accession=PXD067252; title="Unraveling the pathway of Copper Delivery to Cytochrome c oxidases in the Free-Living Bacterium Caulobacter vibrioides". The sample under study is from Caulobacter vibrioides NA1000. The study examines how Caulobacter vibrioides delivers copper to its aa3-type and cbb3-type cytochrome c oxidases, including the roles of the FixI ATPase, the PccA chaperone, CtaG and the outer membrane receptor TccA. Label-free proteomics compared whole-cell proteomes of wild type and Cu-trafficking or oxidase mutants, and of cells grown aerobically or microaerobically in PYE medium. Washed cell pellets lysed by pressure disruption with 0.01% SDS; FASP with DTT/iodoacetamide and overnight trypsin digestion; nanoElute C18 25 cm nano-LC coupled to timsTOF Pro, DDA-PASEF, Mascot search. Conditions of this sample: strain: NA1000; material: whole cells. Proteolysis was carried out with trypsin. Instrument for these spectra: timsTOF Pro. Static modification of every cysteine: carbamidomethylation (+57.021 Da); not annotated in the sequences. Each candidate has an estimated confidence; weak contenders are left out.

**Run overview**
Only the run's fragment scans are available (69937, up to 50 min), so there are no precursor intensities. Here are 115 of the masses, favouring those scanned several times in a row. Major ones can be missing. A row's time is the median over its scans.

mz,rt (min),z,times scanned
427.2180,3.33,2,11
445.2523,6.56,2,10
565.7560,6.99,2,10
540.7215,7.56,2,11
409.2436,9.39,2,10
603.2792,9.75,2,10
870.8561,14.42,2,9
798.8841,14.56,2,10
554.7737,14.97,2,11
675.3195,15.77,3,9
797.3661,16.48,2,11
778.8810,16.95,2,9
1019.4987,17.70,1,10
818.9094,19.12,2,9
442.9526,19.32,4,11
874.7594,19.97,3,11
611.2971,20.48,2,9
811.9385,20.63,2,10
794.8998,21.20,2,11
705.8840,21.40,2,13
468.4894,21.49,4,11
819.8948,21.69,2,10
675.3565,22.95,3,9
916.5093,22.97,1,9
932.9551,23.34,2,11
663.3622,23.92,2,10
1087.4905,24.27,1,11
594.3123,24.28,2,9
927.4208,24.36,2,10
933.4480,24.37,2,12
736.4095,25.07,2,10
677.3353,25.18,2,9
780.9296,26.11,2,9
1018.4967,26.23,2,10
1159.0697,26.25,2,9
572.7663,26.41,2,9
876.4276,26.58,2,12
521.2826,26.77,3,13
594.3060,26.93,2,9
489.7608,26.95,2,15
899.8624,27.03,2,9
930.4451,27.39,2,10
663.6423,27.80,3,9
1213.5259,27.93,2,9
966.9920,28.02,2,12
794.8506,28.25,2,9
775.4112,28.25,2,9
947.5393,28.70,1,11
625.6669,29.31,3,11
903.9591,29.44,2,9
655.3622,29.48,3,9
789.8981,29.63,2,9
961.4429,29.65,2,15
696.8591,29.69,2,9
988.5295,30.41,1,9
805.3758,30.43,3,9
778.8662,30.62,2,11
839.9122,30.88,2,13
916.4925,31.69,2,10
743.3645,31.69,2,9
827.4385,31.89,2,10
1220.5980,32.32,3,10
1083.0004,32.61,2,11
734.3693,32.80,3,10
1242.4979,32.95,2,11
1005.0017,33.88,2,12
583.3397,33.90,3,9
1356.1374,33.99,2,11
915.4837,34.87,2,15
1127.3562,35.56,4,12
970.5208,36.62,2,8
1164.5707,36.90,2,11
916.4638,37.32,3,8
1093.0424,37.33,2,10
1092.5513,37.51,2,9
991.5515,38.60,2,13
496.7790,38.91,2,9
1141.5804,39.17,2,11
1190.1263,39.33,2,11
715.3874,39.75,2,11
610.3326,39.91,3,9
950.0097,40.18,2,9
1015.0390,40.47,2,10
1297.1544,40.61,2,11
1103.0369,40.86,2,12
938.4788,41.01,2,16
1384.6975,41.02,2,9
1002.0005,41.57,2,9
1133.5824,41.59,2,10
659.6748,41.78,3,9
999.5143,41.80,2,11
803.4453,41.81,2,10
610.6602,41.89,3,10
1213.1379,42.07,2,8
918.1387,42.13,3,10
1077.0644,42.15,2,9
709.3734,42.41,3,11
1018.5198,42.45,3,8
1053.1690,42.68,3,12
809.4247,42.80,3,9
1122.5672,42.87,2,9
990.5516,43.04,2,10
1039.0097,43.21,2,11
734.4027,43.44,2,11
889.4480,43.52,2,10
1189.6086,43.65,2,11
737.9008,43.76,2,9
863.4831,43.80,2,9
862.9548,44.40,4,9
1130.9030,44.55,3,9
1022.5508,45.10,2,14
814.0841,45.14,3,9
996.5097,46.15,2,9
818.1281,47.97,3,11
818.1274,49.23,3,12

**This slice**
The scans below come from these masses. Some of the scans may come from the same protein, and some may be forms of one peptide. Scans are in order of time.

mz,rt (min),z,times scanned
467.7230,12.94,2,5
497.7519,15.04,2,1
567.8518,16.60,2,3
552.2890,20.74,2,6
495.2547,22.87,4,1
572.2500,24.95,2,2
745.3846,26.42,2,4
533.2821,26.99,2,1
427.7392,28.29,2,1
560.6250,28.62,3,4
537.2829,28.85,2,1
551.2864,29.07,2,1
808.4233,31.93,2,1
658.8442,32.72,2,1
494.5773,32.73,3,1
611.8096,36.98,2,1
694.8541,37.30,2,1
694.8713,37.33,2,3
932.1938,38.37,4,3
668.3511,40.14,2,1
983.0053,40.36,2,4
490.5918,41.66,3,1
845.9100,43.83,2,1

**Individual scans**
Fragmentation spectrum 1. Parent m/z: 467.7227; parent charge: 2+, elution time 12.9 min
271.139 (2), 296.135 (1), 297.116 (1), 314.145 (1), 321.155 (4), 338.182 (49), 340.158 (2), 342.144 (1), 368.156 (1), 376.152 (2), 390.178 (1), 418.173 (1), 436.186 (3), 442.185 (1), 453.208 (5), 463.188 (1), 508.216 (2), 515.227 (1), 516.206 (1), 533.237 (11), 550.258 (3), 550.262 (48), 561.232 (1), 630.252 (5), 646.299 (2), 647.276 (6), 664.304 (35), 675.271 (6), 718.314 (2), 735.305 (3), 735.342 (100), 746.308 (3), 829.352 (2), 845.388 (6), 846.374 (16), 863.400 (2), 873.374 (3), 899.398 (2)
Likeliest peptide: AQANPDYR [secure, 99%]
Protein: Conserved hypothetical cytosolic protein (CCNA_03401, A0A0H3CET9)
Ion assignments: 338.182: y2, 453.208: y3, 550.262: y4, 664.304: y5, 735.342: y6, 863.400: y7, 271.139: b3, 321.155: y2-NH3, 436.186: y3-NH3, 533.237: y4-NH3, 646.299: y5-H2O, 647.276: y5-NH3, 718.314: y6-NH3, 845.388: y7-H2O, 846.374: y7-NH3, 368.156: b4-NH3, 314.145: internal QAN, 376.152: internal PDY

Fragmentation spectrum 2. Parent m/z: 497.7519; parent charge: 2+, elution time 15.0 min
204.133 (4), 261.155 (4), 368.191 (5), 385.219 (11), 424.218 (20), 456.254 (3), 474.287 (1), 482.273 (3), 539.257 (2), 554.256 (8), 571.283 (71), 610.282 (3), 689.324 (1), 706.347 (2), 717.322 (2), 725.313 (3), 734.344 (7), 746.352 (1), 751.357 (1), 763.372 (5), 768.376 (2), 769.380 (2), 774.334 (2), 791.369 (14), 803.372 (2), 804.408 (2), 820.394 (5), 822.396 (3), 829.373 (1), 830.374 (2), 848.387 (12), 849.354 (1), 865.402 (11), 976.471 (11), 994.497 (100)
Likeliest peptide: RLDADYGGK [secure, 99%]
Protein: TonB-dependent receptor (CCNA_03248, A0A0H3CB68)
Ion assignments: 204.133: y2, 261.155: y3, 424.218: y4, 610.282: y6, 725.313: y7, 385.219: b3, 456.254: b4, 571.283: b5, 734.344: b6, 791.369: b7, 848.387: b8, 368.191: b3-NH3, 554.256: b5-NH3, 717.322: b6-NH3, 774.334: b7-NH3, 830.374: b8-H2O, 706.347: a6, 763.372: a7, 820.394: a8, 994.497: precursor

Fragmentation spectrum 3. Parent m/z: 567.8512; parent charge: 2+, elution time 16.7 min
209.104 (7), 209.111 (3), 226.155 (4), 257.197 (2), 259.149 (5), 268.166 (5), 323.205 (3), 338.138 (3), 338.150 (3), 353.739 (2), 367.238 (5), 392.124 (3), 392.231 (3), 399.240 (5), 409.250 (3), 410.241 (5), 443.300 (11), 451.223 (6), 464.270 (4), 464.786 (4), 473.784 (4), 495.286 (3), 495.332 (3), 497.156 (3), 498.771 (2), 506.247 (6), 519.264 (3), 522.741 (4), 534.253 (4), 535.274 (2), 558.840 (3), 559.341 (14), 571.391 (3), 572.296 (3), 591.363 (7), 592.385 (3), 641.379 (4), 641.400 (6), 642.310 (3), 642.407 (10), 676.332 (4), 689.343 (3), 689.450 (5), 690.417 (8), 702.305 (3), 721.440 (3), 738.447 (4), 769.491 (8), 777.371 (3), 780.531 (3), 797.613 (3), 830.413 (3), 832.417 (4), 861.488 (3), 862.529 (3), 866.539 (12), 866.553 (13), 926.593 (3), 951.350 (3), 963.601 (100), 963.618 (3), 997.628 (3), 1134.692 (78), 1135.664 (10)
Likeliest peptide: HAELLKPAKK [probable, 90%]
Protein: Conserved hypothetical cytosolic protein (CCNA_03401, A0A0H3CET9)
Ion assignments: 443.300: y4, 571.391: y5, 926.593: y8, 997.628: y9, 209.104: b2, 338.150: b3, 451.223: b4, 257.197: y2-H2O, 780.531: y7-NH3, 558.840: precursor-H2O^2, 559.341: precursor-NH3^2, 1134.692: precursor

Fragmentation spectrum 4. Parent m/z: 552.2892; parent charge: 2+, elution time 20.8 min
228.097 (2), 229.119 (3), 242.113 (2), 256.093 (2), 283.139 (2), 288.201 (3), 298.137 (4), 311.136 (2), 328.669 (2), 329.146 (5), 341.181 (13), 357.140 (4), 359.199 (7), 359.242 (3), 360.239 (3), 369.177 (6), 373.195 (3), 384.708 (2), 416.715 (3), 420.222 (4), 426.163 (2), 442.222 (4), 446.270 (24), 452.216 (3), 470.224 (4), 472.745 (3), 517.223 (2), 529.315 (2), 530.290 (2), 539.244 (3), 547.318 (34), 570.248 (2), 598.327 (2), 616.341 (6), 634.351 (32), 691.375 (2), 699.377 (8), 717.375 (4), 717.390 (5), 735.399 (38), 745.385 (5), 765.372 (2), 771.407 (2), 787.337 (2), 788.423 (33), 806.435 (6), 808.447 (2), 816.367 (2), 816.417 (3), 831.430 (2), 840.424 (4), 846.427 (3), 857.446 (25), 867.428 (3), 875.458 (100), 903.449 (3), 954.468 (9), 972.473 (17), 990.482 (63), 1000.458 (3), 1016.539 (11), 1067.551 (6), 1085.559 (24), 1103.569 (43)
Likeliest peptide: LDS(-18.01)ATSTSALR [favoured, 70%]; else LDSAT(-18.01)STSALR [outside chance, 20%]
Too few site-determining ions to place the modification firmly.
Protein: TonB-dependent receptor (CCNA_03248, A0A0H3CB68)
Ion assignments for the first candidate: 288.201: y2, 359.242: y3, 446.270: y4, 547.318: y5, 634.351: y6, 735.399: y7, 806.435: y8, 875.458: y9, 990.482: y10, 229.119: b2, 298.137: b3, 369.177: b4, 470.224: b5, 816.367: b9, 529.315: y5-H2O, 530.290: y5-NH3, 616.341: y6-H2O, 717.390: y7-H2O, 359.199: y7-H2O^2, 788.423: y8-H2O, 857.446: y9-H2O, 972.473: y10-H2O, 452.216: b5-H2O, 539.244: b6-H2O, 341.181: a4, 1103.569: precursor, 242.113: internal S(-18.01)AT, 256.093: internal DS(-18.01)A, 329.146: internal S(-18.01)ATS, 357.140: internal DS(-18.01)AT

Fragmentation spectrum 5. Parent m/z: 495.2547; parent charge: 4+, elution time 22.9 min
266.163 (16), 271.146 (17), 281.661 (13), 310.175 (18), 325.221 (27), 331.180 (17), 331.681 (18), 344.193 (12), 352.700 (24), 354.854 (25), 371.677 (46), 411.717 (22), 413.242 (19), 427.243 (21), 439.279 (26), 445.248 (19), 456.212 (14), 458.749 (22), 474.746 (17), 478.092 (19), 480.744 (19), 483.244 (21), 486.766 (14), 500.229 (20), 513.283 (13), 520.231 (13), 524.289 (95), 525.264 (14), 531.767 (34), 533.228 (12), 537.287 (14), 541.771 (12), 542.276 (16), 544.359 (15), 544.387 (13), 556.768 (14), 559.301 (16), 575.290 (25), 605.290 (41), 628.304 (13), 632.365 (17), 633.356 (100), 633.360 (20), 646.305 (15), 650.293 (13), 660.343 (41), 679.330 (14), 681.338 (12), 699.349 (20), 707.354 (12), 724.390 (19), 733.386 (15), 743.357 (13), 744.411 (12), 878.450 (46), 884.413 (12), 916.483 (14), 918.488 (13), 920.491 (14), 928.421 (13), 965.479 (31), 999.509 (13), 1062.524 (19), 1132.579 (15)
Likeliest peptide: GRGPVGHAPSPSGPSDHLPR [probable, 90%]
Protein: Conserved hypothetical cytosolic protein (CCNA_00524, A0A0H3C5N5)
Ion assignments: 878.450: y8, 965.479: y9, 483.244: y9^2, 1062.524: y10, 531.767: y10^2, 354.854: y10^3, 575.290: y11^2, 271.146: b3, 524.289: b6, 331.180: b7^2, 916.483: b10, 458.749: b10^2, 310.175: y5-H2O^2, 707.354: y6-NH3, 541.771: b12-H2O^2, 542.276: b12-NH3^2, 559.301: internal PVGHAP

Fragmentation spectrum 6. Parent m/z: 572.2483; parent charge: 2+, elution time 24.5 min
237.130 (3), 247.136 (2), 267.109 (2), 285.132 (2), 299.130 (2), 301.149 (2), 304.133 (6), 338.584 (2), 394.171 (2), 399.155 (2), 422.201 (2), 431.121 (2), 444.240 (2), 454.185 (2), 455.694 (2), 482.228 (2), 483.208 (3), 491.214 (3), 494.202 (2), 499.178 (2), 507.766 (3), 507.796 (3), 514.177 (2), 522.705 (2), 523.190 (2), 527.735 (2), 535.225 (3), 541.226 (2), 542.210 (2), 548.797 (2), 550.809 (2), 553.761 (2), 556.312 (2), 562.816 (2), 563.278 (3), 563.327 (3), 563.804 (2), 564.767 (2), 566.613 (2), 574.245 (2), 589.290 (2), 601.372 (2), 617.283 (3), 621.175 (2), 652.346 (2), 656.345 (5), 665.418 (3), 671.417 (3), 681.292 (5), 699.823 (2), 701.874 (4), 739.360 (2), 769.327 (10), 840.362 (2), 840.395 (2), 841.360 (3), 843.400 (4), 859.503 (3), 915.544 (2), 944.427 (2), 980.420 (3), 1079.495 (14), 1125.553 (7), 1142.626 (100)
Likeliest peptide: VGM(+15.99)ASFDMNR [probable, 90%]
Protein: a variant or close relative of TonB-dependent receptor (CCNA_03248, A0A0H3CB68)
Ion assignments: 535.225: y4, 769.327: y6, 840.362: y7, 494.202: y8^2, 522.705: y9^2, 304.133: b3, 980.420: y9-CH4SO

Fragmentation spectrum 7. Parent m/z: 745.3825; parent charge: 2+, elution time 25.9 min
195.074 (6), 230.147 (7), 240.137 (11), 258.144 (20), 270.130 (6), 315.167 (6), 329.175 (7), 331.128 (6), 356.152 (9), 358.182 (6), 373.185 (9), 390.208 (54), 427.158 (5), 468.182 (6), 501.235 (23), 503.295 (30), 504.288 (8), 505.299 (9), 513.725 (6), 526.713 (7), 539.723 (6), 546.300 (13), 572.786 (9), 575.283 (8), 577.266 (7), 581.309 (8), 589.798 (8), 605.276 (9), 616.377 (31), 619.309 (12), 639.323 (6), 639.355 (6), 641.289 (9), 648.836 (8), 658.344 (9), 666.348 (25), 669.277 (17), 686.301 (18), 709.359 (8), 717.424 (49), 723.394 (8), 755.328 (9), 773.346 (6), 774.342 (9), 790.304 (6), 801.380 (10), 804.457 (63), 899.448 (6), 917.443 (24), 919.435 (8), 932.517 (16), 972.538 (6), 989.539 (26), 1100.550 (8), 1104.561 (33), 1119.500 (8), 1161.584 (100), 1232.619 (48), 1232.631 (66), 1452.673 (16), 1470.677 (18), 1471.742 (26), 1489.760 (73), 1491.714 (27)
Likeliest peptide: ASVAGDGQSTLINTR [secure, 99%]
Protein: a variant or close relative of TonB-dependent receptor (CCNA_03248, A0A0H3CB68)
Ion assignments: 390.208: y3, 503.295: y4, 616.377: y5, 717.424: y6, 804.457: y7, 932.517: y8, 989.539: y9, 1104.561: y10, 1161.584: y11, 1232.619: y12, 666.348: y13^2, 258.144: b3, 501.235: b6, 686.301: b8, 773.346: b9, 1100.550: b12, 373.185: y3-NH3, 572.786: y11-NH3^2, 240.137: b3-H2O, 669.277: b8-NH3, 755.328: b9-H2O, 230.147: a3, 1489.760: precursor, 315.167: internal SVAG

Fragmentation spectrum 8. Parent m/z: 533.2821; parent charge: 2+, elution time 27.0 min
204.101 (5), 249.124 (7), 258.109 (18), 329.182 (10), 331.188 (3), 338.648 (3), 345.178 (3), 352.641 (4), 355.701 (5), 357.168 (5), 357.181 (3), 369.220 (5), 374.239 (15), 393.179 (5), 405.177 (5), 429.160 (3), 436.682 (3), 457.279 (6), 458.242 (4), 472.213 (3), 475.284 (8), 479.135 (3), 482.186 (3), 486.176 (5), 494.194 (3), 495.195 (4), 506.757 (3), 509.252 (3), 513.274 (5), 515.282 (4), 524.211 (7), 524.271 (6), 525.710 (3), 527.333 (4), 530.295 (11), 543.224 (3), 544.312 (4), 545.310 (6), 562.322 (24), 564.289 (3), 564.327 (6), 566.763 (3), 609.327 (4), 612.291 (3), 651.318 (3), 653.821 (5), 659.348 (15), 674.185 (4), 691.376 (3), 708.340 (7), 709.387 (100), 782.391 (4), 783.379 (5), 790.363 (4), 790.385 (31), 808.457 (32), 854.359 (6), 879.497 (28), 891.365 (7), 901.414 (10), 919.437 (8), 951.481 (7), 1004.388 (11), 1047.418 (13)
Likeliest peptide: GEAVFSTGVAK [secure, 99%]
Protein: TonB-dependent receptor (CCNA_03248, A0A0H3CB68)
Ion assignments: 374.239: y4, 475.284: y5, 562.322: y6, 709.387: y7, 808.457: y8, 879.497: y9, 258.109: b3, 357.181: b4, 919.437: b10, 457.279: y5-H2O, 544.312: y6-H2O, 691.376: y7-H2O, 329.182: a4, 524.271: precursor-H2O^2, 345.178: internal STGV, 393.179: internal FSTG

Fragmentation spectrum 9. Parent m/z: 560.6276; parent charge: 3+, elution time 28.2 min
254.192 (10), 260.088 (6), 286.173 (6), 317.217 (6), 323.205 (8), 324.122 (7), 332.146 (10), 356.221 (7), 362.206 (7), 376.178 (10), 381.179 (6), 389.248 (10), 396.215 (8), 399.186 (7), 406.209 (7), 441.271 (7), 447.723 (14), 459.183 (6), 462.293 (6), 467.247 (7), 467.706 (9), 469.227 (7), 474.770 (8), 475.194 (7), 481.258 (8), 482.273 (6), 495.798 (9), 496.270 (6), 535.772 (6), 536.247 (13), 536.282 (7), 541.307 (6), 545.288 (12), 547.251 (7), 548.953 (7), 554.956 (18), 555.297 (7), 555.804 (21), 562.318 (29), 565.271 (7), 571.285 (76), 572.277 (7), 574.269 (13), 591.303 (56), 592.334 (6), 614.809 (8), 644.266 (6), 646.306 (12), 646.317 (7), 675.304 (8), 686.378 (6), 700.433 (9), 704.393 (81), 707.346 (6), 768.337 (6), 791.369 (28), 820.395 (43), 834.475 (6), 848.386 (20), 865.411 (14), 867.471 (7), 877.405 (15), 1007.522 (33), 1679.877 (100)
Against scan 2, this peptide measures about 685.37 Da heavier. Shared peaks include that scan's b5, b7 and b8.
Likeliest peptide: RLDADYGGKISDTLR [probable, 90%]
Protein: TonB-dependent receptor (CCNA_03248, A0A0H3CB68)
Ion assignments: 389.248: y3, 591.303: y5, 704.393: y6, 555.297: y10^2, 571.285: b5, 791.369: b7, 848.386: b8, 545.288: b10^2, 646.317: b12^2, 686.378: y6-H2O, 536.282: b10-H2O^2, 820.395: a8, 554.956: precursor-NH3^3, 1679.877: precursor, 406.209: internal YGGK

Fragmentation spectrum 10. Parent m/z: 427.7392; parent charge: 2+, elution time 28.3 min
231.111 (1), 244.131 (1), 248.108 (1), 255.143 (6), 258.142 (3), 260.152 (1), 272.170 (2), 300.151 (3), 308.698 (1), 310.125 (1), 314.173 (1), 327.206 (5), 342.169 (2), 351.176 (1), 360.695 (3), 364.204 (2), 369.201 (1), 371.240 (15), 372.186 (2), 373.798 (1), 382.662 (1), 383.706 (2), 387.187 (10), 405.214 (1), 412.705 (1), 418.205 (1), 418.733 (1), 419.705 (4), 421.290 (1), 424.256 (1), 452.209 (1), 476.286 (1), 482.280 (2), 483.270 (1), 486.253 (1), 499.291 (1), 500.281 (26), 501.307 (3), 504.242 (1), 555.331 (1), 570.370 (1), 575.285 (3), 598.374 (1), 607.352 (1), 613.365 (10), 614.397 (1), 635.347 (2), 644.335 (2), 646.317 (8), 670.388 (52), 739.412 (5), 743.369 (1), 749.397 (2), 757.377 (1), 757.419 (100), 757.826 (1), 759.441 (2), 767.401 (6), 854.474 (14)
Likeliest peptide: PSGLEVPR [secure, 99%]
Protein: Cell division protein DipI (dipI, A0A0H3CDB6)
Ion assignments: 272.170: y2, 371.240: y3, 500.281: y4, 613.365: y5, 670.388: y6, 757.419: y7, 255.143: y2-NH3, 739.412: y7-H2O, 418.733: precursor-H2O^2, 854.474: precursor, 387.187: internal SGLE

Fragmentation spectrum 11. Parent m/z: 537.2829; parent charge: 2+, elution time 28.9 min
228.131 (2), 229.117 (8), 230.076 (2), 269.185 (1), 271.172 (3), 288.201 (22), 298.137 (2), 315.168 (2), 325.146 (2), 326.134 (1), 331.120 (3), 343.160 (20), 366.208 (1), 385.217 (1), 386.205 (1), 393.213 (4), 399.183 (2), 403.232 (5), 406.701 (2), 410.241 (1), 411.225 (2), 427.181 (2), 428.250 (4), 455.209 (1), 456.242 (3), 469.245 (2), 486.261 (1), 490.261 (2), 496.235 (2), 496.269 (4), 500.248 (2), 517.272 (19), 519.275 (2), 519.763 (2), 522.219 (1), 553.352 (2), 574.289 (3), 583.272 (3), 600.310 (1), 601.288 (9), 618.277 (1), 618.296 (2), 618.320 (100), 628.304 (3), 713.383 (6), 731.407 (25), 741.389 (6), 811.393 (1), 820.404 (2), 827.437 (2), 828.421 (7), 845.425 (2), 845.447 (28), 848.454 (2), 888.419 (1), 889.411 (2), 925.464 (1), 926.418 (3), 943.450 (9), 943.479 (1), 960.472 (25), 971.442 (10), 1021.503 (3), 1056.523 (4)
Likeliest peptide: LDNITNDLR [secure, 99%]
Protein: TonB-dependent receptor (CCNA_03248, A0A0H3CB68)
Ion assignments: 288.201: y2, 403.232: y3, 517.272: y4, 618.320: y5, 731.407: y6, 366.208: y6^2, 845.447: y7, 960.472: y8, 229.117: b2, 343.160: b3, 456.242: b4, 271.172: y2-NH3, 385.217: y3-H2O, 386.205: y3-NH3, 500.248: y4-NH3, 600.310: y5-H2O, 601.288: y5-NH3, 713.383: y6-H2O, 827.437: y7-H2O, 828.421: y7-NH3, 943.450: y8-NH3, 325.146: b3-H2O, 326.134: b3-NH3, 315.168: a3, 428.250: a4, 230.076: internal DN

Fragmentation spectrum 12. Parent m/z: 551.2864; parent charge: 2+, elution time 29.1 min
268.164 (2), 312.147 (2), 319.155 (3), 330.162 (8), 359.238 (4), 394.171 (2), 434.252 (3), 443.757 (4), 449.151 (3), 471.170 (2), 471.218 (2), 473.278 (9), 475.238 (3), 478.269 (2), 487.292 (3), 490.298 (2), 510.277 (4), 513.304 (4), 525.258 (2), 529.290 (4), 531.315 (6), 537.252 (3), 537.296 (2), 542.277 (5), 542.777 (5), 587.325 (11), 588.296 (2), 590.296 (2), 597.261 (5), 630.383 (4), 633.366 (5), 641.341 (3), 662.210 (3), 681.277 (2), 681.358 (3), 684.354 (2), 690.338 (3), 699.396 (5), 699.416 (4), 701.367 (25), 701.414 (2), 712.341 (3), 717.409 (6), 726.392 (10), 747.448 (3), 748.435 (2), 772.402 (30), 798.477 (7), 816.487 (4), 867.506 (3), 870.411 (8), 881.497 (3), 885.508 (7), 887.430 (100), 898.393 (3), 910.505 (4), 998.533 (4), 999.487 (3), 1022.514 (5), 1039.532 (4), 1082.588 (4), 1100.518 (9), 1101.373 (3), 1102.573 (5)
Likeliest peptide: TLDANNNIAR [secure, 99%]
Protein: TonB-dependent receptor (CCNA_03248, A0A0H3CB68)
Ion assignments: 359.238: y3, 473.278: y4, 587.325: y5, 701.367: y6, 772.402: y7, 887.430: y8, 330.162: b3, 870.411: y8-NH3, 542.277: precursor-H2O^2, 542.777: precursor-NH3^2

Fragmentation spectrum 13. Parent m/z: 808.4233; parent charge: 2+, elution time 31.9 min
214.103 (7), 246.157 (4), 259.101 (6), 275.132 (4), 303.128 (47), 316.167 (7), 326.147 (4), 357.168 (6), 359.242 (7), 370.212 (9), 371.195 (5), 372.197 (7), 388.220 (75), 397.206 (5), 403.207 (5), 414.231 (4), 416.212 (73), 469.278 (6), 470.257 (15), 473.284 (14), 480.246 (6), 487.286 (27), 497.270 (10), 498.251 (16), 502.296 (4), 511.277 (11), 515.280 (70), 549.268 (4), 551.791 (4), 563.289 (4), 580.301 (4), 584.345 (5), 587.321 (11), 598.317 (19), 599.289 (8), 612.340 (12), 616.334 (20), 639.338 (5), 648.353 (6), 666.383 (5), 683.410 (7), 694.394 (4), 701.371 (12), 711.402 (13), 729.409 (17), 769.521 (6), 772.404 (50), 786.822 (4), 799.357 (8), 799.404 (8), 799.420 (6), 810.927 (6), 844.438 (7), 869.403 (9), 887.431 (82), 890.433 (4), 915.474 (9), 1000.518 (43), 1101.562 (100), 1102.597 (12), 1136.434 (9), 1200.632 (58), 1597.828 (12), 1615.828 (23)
Relative to scan 12, this peptide measures about 514.27 Da heavier. Recurring here: scan 12's y3, y4, y5, y6, y7 and y8. Shifted by that mass: that scan's b3 to 844.438 (b8 here).
Likeliest peptide: TSNIVTLDANNNIAR [secure, 99%]
Protein: TonB-dependent receptor (CCNA_03248, A0A0H3CB68)
Ion assignments: 246.157: y2, 359.242: y3, 473.284: y4, 587.321: y5, 701.371: y6, 772.404: y7, 887.431: y8, 1000.518: y9, 1101.562: y10, 1200.632: y11, 303.128: b3, 416.212: b4, 515.280: b5, 616.334: b6, 729.409: b7, 844.438: b8, 915.474: b9, 648.353: y12-H2O^2, 497.270: b5-H2O, 498.251: b5-NH3, 598.317: b6-H2O, 711.402: b7-H2O, 275.132: a3, 388.220: a4, 487.286: a5, 799.420: precursor-H2O^2, 1615.828: precursor, 414.231: internal SNIV

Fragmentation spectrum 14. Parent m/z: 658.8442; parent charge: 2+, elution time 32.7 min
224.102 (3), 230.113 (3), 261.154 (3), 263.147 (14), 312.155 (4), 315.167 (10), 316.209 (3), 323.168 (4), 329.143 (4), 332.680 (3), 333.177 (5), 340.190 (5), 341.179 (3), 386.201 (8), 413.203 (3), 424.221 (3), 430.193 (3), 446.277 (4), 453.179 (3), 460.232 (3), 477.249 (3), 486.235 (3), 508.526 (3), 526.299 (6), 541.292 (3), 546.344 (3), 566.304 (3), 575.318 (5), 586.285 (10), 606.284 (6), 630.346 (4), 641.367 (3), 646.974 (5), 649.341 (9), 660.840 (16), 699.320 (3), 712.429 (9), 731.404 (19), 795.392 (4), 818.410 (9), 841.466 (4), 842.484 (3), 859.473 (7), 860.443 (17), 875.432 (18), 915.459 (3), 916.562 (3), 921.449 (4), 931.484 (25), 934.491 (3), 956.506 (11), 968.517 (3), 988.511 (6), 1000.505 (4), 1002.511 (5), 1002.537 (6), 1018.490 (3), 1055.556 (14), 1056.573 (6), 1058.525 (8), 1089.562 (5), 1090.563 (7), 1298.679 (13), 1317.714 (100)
Likeliest peptide: unidentified

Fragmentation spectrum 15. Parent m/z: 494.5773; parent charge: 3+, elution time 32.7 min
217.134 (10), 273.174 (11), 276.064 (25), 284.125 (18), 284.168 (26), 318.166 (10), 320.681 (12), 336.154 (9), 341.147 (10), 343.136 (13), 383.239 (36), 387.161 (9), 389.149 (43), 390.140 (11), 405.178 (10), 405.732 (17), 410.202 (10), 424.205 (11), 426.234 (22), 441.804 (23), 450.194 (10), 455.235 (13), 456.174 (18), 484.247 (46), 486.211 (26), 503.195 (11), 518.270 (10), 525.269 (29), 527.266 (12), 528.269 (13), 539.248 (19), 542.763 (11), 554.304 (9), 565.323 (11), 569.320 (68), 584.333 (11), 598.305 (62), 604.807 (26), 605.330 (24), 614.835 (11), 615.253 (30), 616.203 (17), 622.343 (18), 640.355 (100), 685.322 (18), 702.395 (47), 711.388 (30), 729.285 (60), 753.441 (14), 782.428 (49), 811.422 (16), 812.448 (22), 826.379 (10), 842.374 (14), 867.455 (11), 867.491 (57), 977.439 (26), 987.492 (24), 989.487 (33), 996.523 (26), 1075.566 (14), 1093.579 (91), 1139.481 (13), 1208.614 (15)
Likeliest peptide: ICDPEGGLAWVHK [secure, 99%]
Protein: Cell division protein DipI (dipI, A0A0H3CDB6)
Ion assignments: 284.168: y2, 383.239: y3, 569.320: y4, 640.355: y5, 320.681: y5^2, 753.441: y6, 405.732: y7^2, 867.491: y8, 996.523: y9, 1093.579: y10, 1208.614: y11, 604.807: y11^2, 389.149: b3, 486.211: b4, 615.253: b5, 729.285: b7, 842.374: b8, 1075.566: y10-H2O, 276.064: internal CD, 284.125: internal PEG, 341.147: internal PEGG, 525.269: internal PEGGLA

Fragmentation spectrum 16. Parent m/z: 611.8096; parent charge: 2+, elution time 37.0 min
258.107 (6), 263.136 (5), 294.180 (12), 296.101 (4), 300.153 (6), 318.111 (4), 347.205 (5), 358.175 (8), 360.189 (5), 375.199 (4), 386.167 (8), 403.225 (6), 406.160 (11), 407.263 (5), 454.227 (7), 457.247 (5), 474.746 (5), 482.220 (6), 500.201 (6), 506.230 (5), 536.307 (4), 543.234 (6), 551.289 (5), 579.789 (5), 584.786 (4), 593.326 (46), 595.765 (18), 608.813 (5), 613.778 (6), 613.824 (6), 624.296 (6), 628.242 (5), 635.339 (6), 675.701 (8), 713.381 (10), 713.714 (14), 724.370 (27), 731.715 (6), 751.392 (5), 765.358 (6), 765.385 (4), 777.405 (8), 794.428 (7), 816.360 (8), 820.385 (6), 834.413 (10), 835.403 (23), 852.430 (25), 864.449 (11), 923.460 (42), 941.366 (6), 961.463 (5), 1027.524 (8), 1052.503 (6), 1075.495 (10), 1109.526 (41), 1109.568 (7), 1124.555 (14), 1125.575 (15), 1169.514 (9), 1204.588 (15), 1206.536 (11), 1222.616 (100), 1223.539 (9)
Likeliest peptide: IGEAQMGELFK [secure, 99%]
Protein: Conserved hypothetical cytosolic protein (CCNA_00524, A0A0H3C5N5)
Ion assignments: 294.180: y2, 407.263: y3, 536.307: y4, 593.326: y5, 724.370: y6, 852.430: y7, 923.460: y8, 1052.503: y9, 1109.526: y10, 300.153: b3, 816.360: b8, 834.413: y7-H2O, 835.403: y7-NH3, 482.220: b5-NH3, 1222.616: precursor, 258.107: internal GEA, 318.111: internal MGE, 386.167: internal GEAQ

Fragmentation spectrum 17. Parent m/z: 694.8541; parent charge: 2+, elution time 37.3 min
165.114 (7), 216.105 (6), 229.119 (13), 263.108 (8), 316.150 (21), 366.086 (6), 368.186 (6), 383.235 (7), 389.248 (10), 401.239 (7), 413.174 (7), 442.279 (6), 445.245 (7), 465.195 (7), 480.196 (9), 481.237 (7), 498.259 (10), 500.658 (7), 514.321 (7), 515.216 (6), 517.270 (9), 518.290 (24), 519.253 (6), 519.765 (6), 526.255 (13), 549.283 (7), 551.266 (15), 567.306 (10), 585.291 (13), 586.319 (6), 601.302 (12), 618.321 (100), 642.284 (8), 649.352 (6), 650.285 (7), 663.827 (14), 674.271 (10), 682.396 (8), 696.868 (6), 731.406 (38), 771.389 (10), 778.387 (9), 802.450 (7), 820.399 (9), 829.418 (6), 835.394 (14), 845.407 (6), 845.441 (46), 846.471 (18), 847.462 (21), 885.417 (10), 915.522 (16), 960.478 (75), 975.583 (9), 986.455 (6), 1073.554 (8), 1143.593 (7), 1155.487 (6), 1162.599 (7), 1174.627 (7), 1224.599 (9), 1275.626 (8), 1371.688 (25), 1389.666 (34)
Relative to scan 11, the neutral mass is about 315.14 Da heavier. The peaks in common include that scan's b2, y4, y5, y6, y7 and y8. Shifted by that mass: scan 11's b4 to 771.389 (b7 here).
Likeliest peptide: IDSLDNITNDLR [secure, 99%]
Protein: TonB-dependent receptor (CCNA_03248, A0A0H3CB68)
Ion assignments: 517.270: y4, 618.321: y5, 731.406: y6, 845.441: y7, 960.478: y8, 1073.554: y9, 1275.626: y11, 229.119: b2, 316.150: b3, 771.389: b7, 601.302: y5-NH3, 526.255: b5-H2O

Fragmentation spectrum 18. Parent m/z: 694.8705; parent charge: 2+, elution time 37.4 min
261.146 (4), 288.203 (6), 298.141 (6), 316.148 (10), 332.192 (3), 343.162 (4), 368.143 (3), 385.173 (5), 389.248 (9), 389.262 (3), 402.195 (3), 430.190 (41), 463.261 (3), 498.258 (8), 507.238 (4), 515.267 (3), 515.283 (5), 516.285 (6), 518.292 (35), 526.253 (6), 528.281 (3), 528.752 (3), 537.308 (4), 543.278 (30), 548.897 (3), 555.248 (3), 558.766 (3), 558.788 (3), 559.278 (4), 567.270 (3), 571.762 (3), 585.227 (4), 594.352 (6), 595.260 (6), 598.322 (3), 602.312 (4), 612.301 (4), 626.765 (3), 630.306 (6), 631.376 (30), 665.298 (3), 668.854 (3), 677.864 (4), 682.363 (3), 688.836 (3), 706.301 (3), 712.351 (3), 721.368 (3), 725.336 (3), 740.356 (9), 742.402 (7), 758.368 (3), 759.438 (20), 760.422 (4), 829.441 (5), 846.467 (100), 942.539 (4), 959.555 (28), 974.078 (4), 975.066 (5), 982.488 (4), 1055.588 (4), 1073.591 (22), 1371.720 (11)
Likeliest peptide: SDLNLSQIETIR [secure, 99%]
Protein: TonB-dependent receptor (CCNA_03248, A0A0H3CB68)
Ion assignments: 288.203: y2, 389.248: y3, 518.292: y4, 631.376: y5, 759.438: y6, 846.467: y7, 959.555: y8, 1073.591: y9, 537.308: y9^2, 316.148: b3, 430.190: b4, 543.278: b5, 630.306: b6, 758.368: b7, 742.402: y6-NH3, 829.441: y7-NH3, 942.539: y8-NH3, 1055.588: y9-H2O, 298.141: b3-H2O, 526.253: b5-NH3, 612.301: b6-H2O, 740.356: b7-H2O, 982.488: b9-H2O, 402.195: a4, 515.283: a5, 602.312: a6, 343.162: internal DLN

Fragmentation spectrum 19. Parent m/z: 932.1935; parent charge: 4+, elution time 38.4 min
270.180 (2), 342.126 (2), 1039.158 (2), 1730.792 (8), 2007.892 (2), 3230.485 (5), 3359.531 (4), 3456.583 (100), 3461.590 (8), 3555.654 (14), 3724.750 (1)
Likeliest peptide: GIVPEDPTLRPASEAGQFEPEVEEEEEDFRAPR [uncertain, 60%]
Protein: Conserved hypothetical cytosolic protein (CCNA_03401, A0A0H3CET9), if the peptide is right
Ion assignments: 2007.892: y16, 1039.158: y27^3, 3230.485: y28, 3359.531: y29, 3456.583: y30, 3555.654: y31, 270.180: b3

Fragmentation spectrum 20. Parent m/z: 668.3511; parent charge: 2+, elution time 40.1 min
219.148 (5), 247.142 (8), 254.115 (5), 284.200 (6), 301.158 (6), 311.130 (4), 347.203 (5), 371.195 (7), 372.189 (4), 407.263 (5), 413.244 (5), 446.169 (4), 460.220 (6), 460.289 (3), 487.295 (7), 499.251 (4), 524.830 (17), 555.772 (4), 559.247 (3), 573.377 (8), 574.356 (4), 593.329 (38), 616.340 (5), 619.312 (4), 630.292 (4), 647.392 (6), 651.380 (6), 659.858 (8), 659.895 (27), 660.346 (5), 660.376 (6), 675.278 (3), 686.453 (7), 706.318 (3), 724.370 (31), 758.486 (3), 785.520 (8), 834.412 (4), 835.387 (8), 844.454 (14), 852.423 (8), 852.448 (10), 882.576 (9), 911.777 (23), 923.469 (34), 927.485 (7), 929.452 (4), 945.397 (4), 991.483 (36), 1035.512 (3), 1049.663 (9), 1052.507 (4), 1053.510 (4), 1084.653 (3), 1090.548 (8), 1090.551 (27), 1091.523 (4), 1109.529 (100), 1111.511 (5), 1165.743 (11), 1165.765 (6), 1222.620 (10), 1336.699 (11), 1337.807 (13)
Against scan 16, this peptide measures about 113.08 Da heavier. Shared peaks include that scan's y3, y5, y6, y7, y8, y9 and y10. Shifted by that mass: that scan's b3 to 413.244 (b4 here), b8 to 929.452 (b9 here).
Likeliest peptide: LIGEAQMGELFK [secure, 99%]
Protein: Conserved hypothetical cytosolic protein (CCNA_00524, A0A0H3C5N5)
Ion assignments: 407.263: y3, 593.329: y5, 724.370: y6, 852.423: y7, 923.469: y8, 1052.507: y9, 1109.529: y10, 1222.620: y11, 284.200: b3, 413.244: b4, 929.452: b9, 834.412: y7-H2O, 835.387: y7-NH3, 1091.523: y10-H2O, 371.195: internal IGEA, 446.169: internal QMGE, 1053.510: y9 13C

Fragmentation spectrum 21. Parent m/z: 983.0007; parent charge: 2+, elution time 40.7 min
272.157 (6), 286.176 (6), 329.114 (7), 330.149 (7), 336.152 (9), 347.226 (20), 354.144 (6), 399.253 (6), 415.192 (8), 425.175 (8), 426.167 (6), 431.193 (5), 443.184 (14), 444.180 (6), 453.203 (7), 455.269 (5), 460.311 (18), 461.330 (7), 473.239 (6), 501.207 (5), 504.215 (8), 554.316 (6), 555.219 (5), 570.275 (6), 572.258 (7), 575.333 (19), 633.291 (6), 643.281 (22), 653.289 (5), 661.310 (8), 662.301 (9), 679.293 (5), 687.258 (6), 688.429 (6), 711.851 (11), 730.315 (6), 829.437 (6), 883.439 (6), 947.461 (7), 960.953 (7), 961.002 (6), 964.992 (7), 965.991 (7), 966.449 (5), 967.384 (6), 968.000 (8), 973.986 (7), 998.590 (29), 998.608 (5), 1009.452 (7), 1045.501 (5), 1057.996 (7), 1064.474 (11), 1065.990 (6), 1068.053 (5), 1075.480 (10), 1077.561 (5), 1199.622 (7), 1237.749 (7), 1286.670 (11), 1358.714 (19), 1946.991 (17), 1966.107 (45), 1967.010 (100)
Likeliest peptide: GGSASTFASNSPGGVIN(+0.98)LISK [uncertain, 45%]; else GGSASTFASNSPGGVIN(+0.98)LLSK [uncertain, 45%]
The I/L forms fit the peaks equally well.
Protein: TonB-dependent receptor (CCNA_03248, A0A0H3CB68)
Ion assignments for the first candidate: 347.226: y3, 460.311: y4, 575.333: y5, 688.429: y6, 998.590: y10, 1286.670: y13, 679.293: b8, 1064.474: b12, 443.184: b6-H2O, 973.986: precursor-H2O^2, 336.152: internal STF

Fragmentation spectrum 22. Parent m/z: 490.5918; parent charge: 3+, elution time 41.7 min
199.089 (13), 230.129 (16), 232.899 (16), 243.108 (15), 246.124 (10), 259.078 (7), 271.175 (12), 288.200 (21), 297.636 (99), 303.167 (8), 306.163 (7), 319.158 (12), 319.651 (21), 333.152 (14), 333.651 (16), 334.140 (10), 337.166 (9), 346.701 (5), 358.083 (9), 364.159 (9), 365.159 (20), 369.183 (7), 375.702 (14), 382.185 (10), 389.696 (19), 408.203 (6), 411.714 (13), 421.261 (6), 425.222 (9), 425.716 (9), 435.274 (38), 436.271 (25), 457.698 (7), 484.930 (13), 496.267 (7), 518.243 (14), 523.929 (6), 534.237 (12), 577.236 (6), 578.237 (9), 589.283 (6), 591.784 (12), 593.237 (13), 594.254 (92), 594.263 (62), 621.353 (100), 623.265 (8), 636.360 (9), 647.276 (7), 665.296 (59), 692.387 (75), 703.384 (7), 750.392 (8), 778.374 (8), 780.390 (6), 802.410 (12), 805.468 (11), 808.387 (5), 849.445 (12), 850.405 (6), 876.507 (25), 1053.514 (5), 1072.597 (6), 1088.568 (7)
Likeliest peptide: QD(-18.01)RPDAIAWFLR [favoured, 80%]; else QDRPD(-18.01)AIAWFLR [outside chance, 5%]
Too few site-determining ions to place the modification firmly.
Protein: Conserved hypothetical cytosolic protein (CCNA_03401, A0A0H3CET9)
Ion assignments for the first candidate: 288.200: y2, 435.274: y3, 621.353: y4, 692.387: y5, 346.701: y5^2, 805.468: y6, 876.507: y7, 496.267: y8^2, 1088.568: y9, 382.185: b3, 594.263: b5, 297.636: b5^2, 665.296: b6, 333.152: b6^2, 778.374: b7, 389.696: b7^2, 425.222: b8^2, 591.784: b10^2, 271.175: y2-NH3, 365.159: b3-NH3, 577.236: b5-NH3, 750.392: a7

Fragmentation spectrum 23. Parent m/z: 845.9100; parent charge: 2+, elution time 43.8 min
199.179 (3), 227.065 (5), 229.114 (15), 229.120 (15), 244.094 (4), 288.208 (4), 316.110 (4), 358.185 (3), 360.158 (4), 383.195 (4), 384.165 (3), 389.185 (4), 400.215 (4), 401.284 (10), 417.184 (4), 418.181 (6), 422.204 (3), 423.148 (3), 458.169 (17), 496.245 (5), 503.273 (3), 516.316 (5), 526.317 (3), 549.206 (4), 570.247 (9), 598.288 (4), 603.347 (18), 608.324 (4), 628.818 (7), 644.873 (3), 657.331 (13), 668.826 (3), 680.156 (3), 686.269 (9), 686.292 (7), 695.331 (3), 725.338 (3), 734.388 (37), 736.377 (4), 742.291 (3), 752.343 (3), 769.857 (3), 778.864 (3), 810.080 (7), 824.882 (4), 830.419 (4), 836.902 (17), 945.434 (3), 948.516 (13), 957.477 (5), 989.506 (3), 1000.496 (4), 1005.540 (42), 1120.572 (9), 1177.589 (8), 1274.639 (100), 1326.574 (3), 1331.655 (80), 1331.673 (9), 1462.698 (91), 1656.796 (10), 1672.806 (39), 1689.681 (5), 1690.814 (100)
Likeliest peptide: VEMGPGDGTLMSDLLR [secure, 99%]
Protein: Conserved hypothetical cytosolic protein (CCNA_00524, A0A0H3C5N5)
Ion assignments: 288.208: y2, 401.284: y3, 516.316: y4, 603.347: y5, 734.388: y6, 948.516: y8, 1005.540: y9, 503.273: y9^2, 1120.572: y10, 1177.589: y11, 1274.639: y12, 1331.655: y13, 1462.698: y14, 229.120: b2, 360.158: b3, 417.184: b4, 686.292: b7, 628.818: y12-H2O^2, 657.331: y13-H2O^2, 389.185: a4, 836.902: precursor-H2O^2, 1690.814: precursor

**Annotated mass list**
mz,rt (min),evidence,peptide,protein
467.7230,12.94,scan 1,AQANPDYR,Conserved hypothetical cytosolic protein (A0A0H3CET9)
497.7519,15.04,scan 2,RLDADYGGK,TonB-dependent receptor (A0A0H3CB68)
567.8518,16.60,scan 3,HAELLKPAKK,Conserved hypothetical cytosolic protein (A0A0H3CET9)
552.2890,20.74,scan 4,LDS(-18.01)ATSTSALR (site uncertain),TonB-dependent receptor (A0A0H3CB68)
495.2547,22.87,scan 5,GRGPVGHAPSPSGPSDHLPR,Conserved hypothetical cytosolic protein (A0A0H3C5N5)
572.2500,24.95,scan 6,VGM(+15.99)ASFDMNR,a variant or close relative of TonB-dependent receptor (A0A0H3CB68)
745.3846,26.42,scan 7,ASVAGDGQSTLINTR,a variant or close relative of TonB-dependent receptor (A0A0H3CB68)
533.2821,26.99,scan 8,GEAVFSTGVAK,TonB-dependent receptor (A0A0H3CB68)
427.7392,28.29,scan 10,PSGLEVPR,dipI
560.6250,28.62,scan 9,RLDADYGGKISDTLR,TonB-dependent receptor (A0A0H3CB68)
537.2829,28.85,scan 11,LDNITNDLR,TonB-dependent receptor (A0A0H3CB68)
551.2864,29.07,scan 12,TLDANNNIAR,TonB-dependent receptor (A0A0H3CB68)
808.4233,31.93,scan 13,TSNIVTLDANNNIAR,TonB-dependent receptor (A0A0H3CB68)
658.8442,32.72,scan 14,no label,-
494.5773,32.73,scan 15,ICDPEGGLAWVHK,dipI
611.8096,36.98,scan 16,IGEAQMGELFK,Conserved hypothetical cytosolic protein (A0A0H3C5N5)
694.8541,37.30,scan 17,IDSLDNITNDLR,TonB-dependent receptor (A0A0H3CB68)
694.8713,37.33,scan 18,SDLNLSQIETIR,TonB-dependent receptor (A0A0H3CB68)
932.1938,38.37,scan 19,GIVPEDPTLRPASEAGQFEPEVEEEEEDFRAPR (uncertain),"Conserved hypothetical cytosolic protein (A0A0H3CET9), if the peptide is right"
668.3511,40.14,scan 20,LIGEAQMGELFK,Conserved hypothetical cytosolic protein (A0A0H3C5N5)
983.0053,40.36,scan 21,GGSASTFASNSPGGVIN(+0.98)LISK (I or L uncertain),TonB-dependent receptor (A0A0H3CB68)
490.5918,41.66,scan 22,QD(-18.01)RPDAIAWFLR (site uncertain),Conserved hypothetical cytosolic protein (A0A0H3CET9)
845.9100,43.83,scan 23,VEMGPGDGTLMSDLLR,Conserved hypothetical cytosolic protein (A0A0H3C5N5)

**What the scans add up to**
- Scans 1, 3 and 22: 3 peptides of Conserved hypothetical cytosolic protein (CCNA_03401, A0A0H3CET9). These scans cover residues 67-74, 82-91 and 102-113 of its 237 residues. Scan 19 may belong here too.
- Scans 2, 4, 6, 7, 8, 9, 11, 12, 13, 17, 18 and 21: 12 peptides of TonB-dependent receptor (CCNA_03248, A0A0H3CB68) or of its close relatives.
- Scans 5, 16, 20 and 23: 4 peptides of Conserved hypothetical cytosolic protein (CCNA_00524, A0A0H3C5N5). These scans cover residues 81-96, 195-214 and 345-356 of its 374 residues.
- Scans 10 and 15: 2 peptides of Cell division protein DipI (dipI, A0A0H3CDB6). These scans cover residues 41-48 and 92-104 of its 181 residues.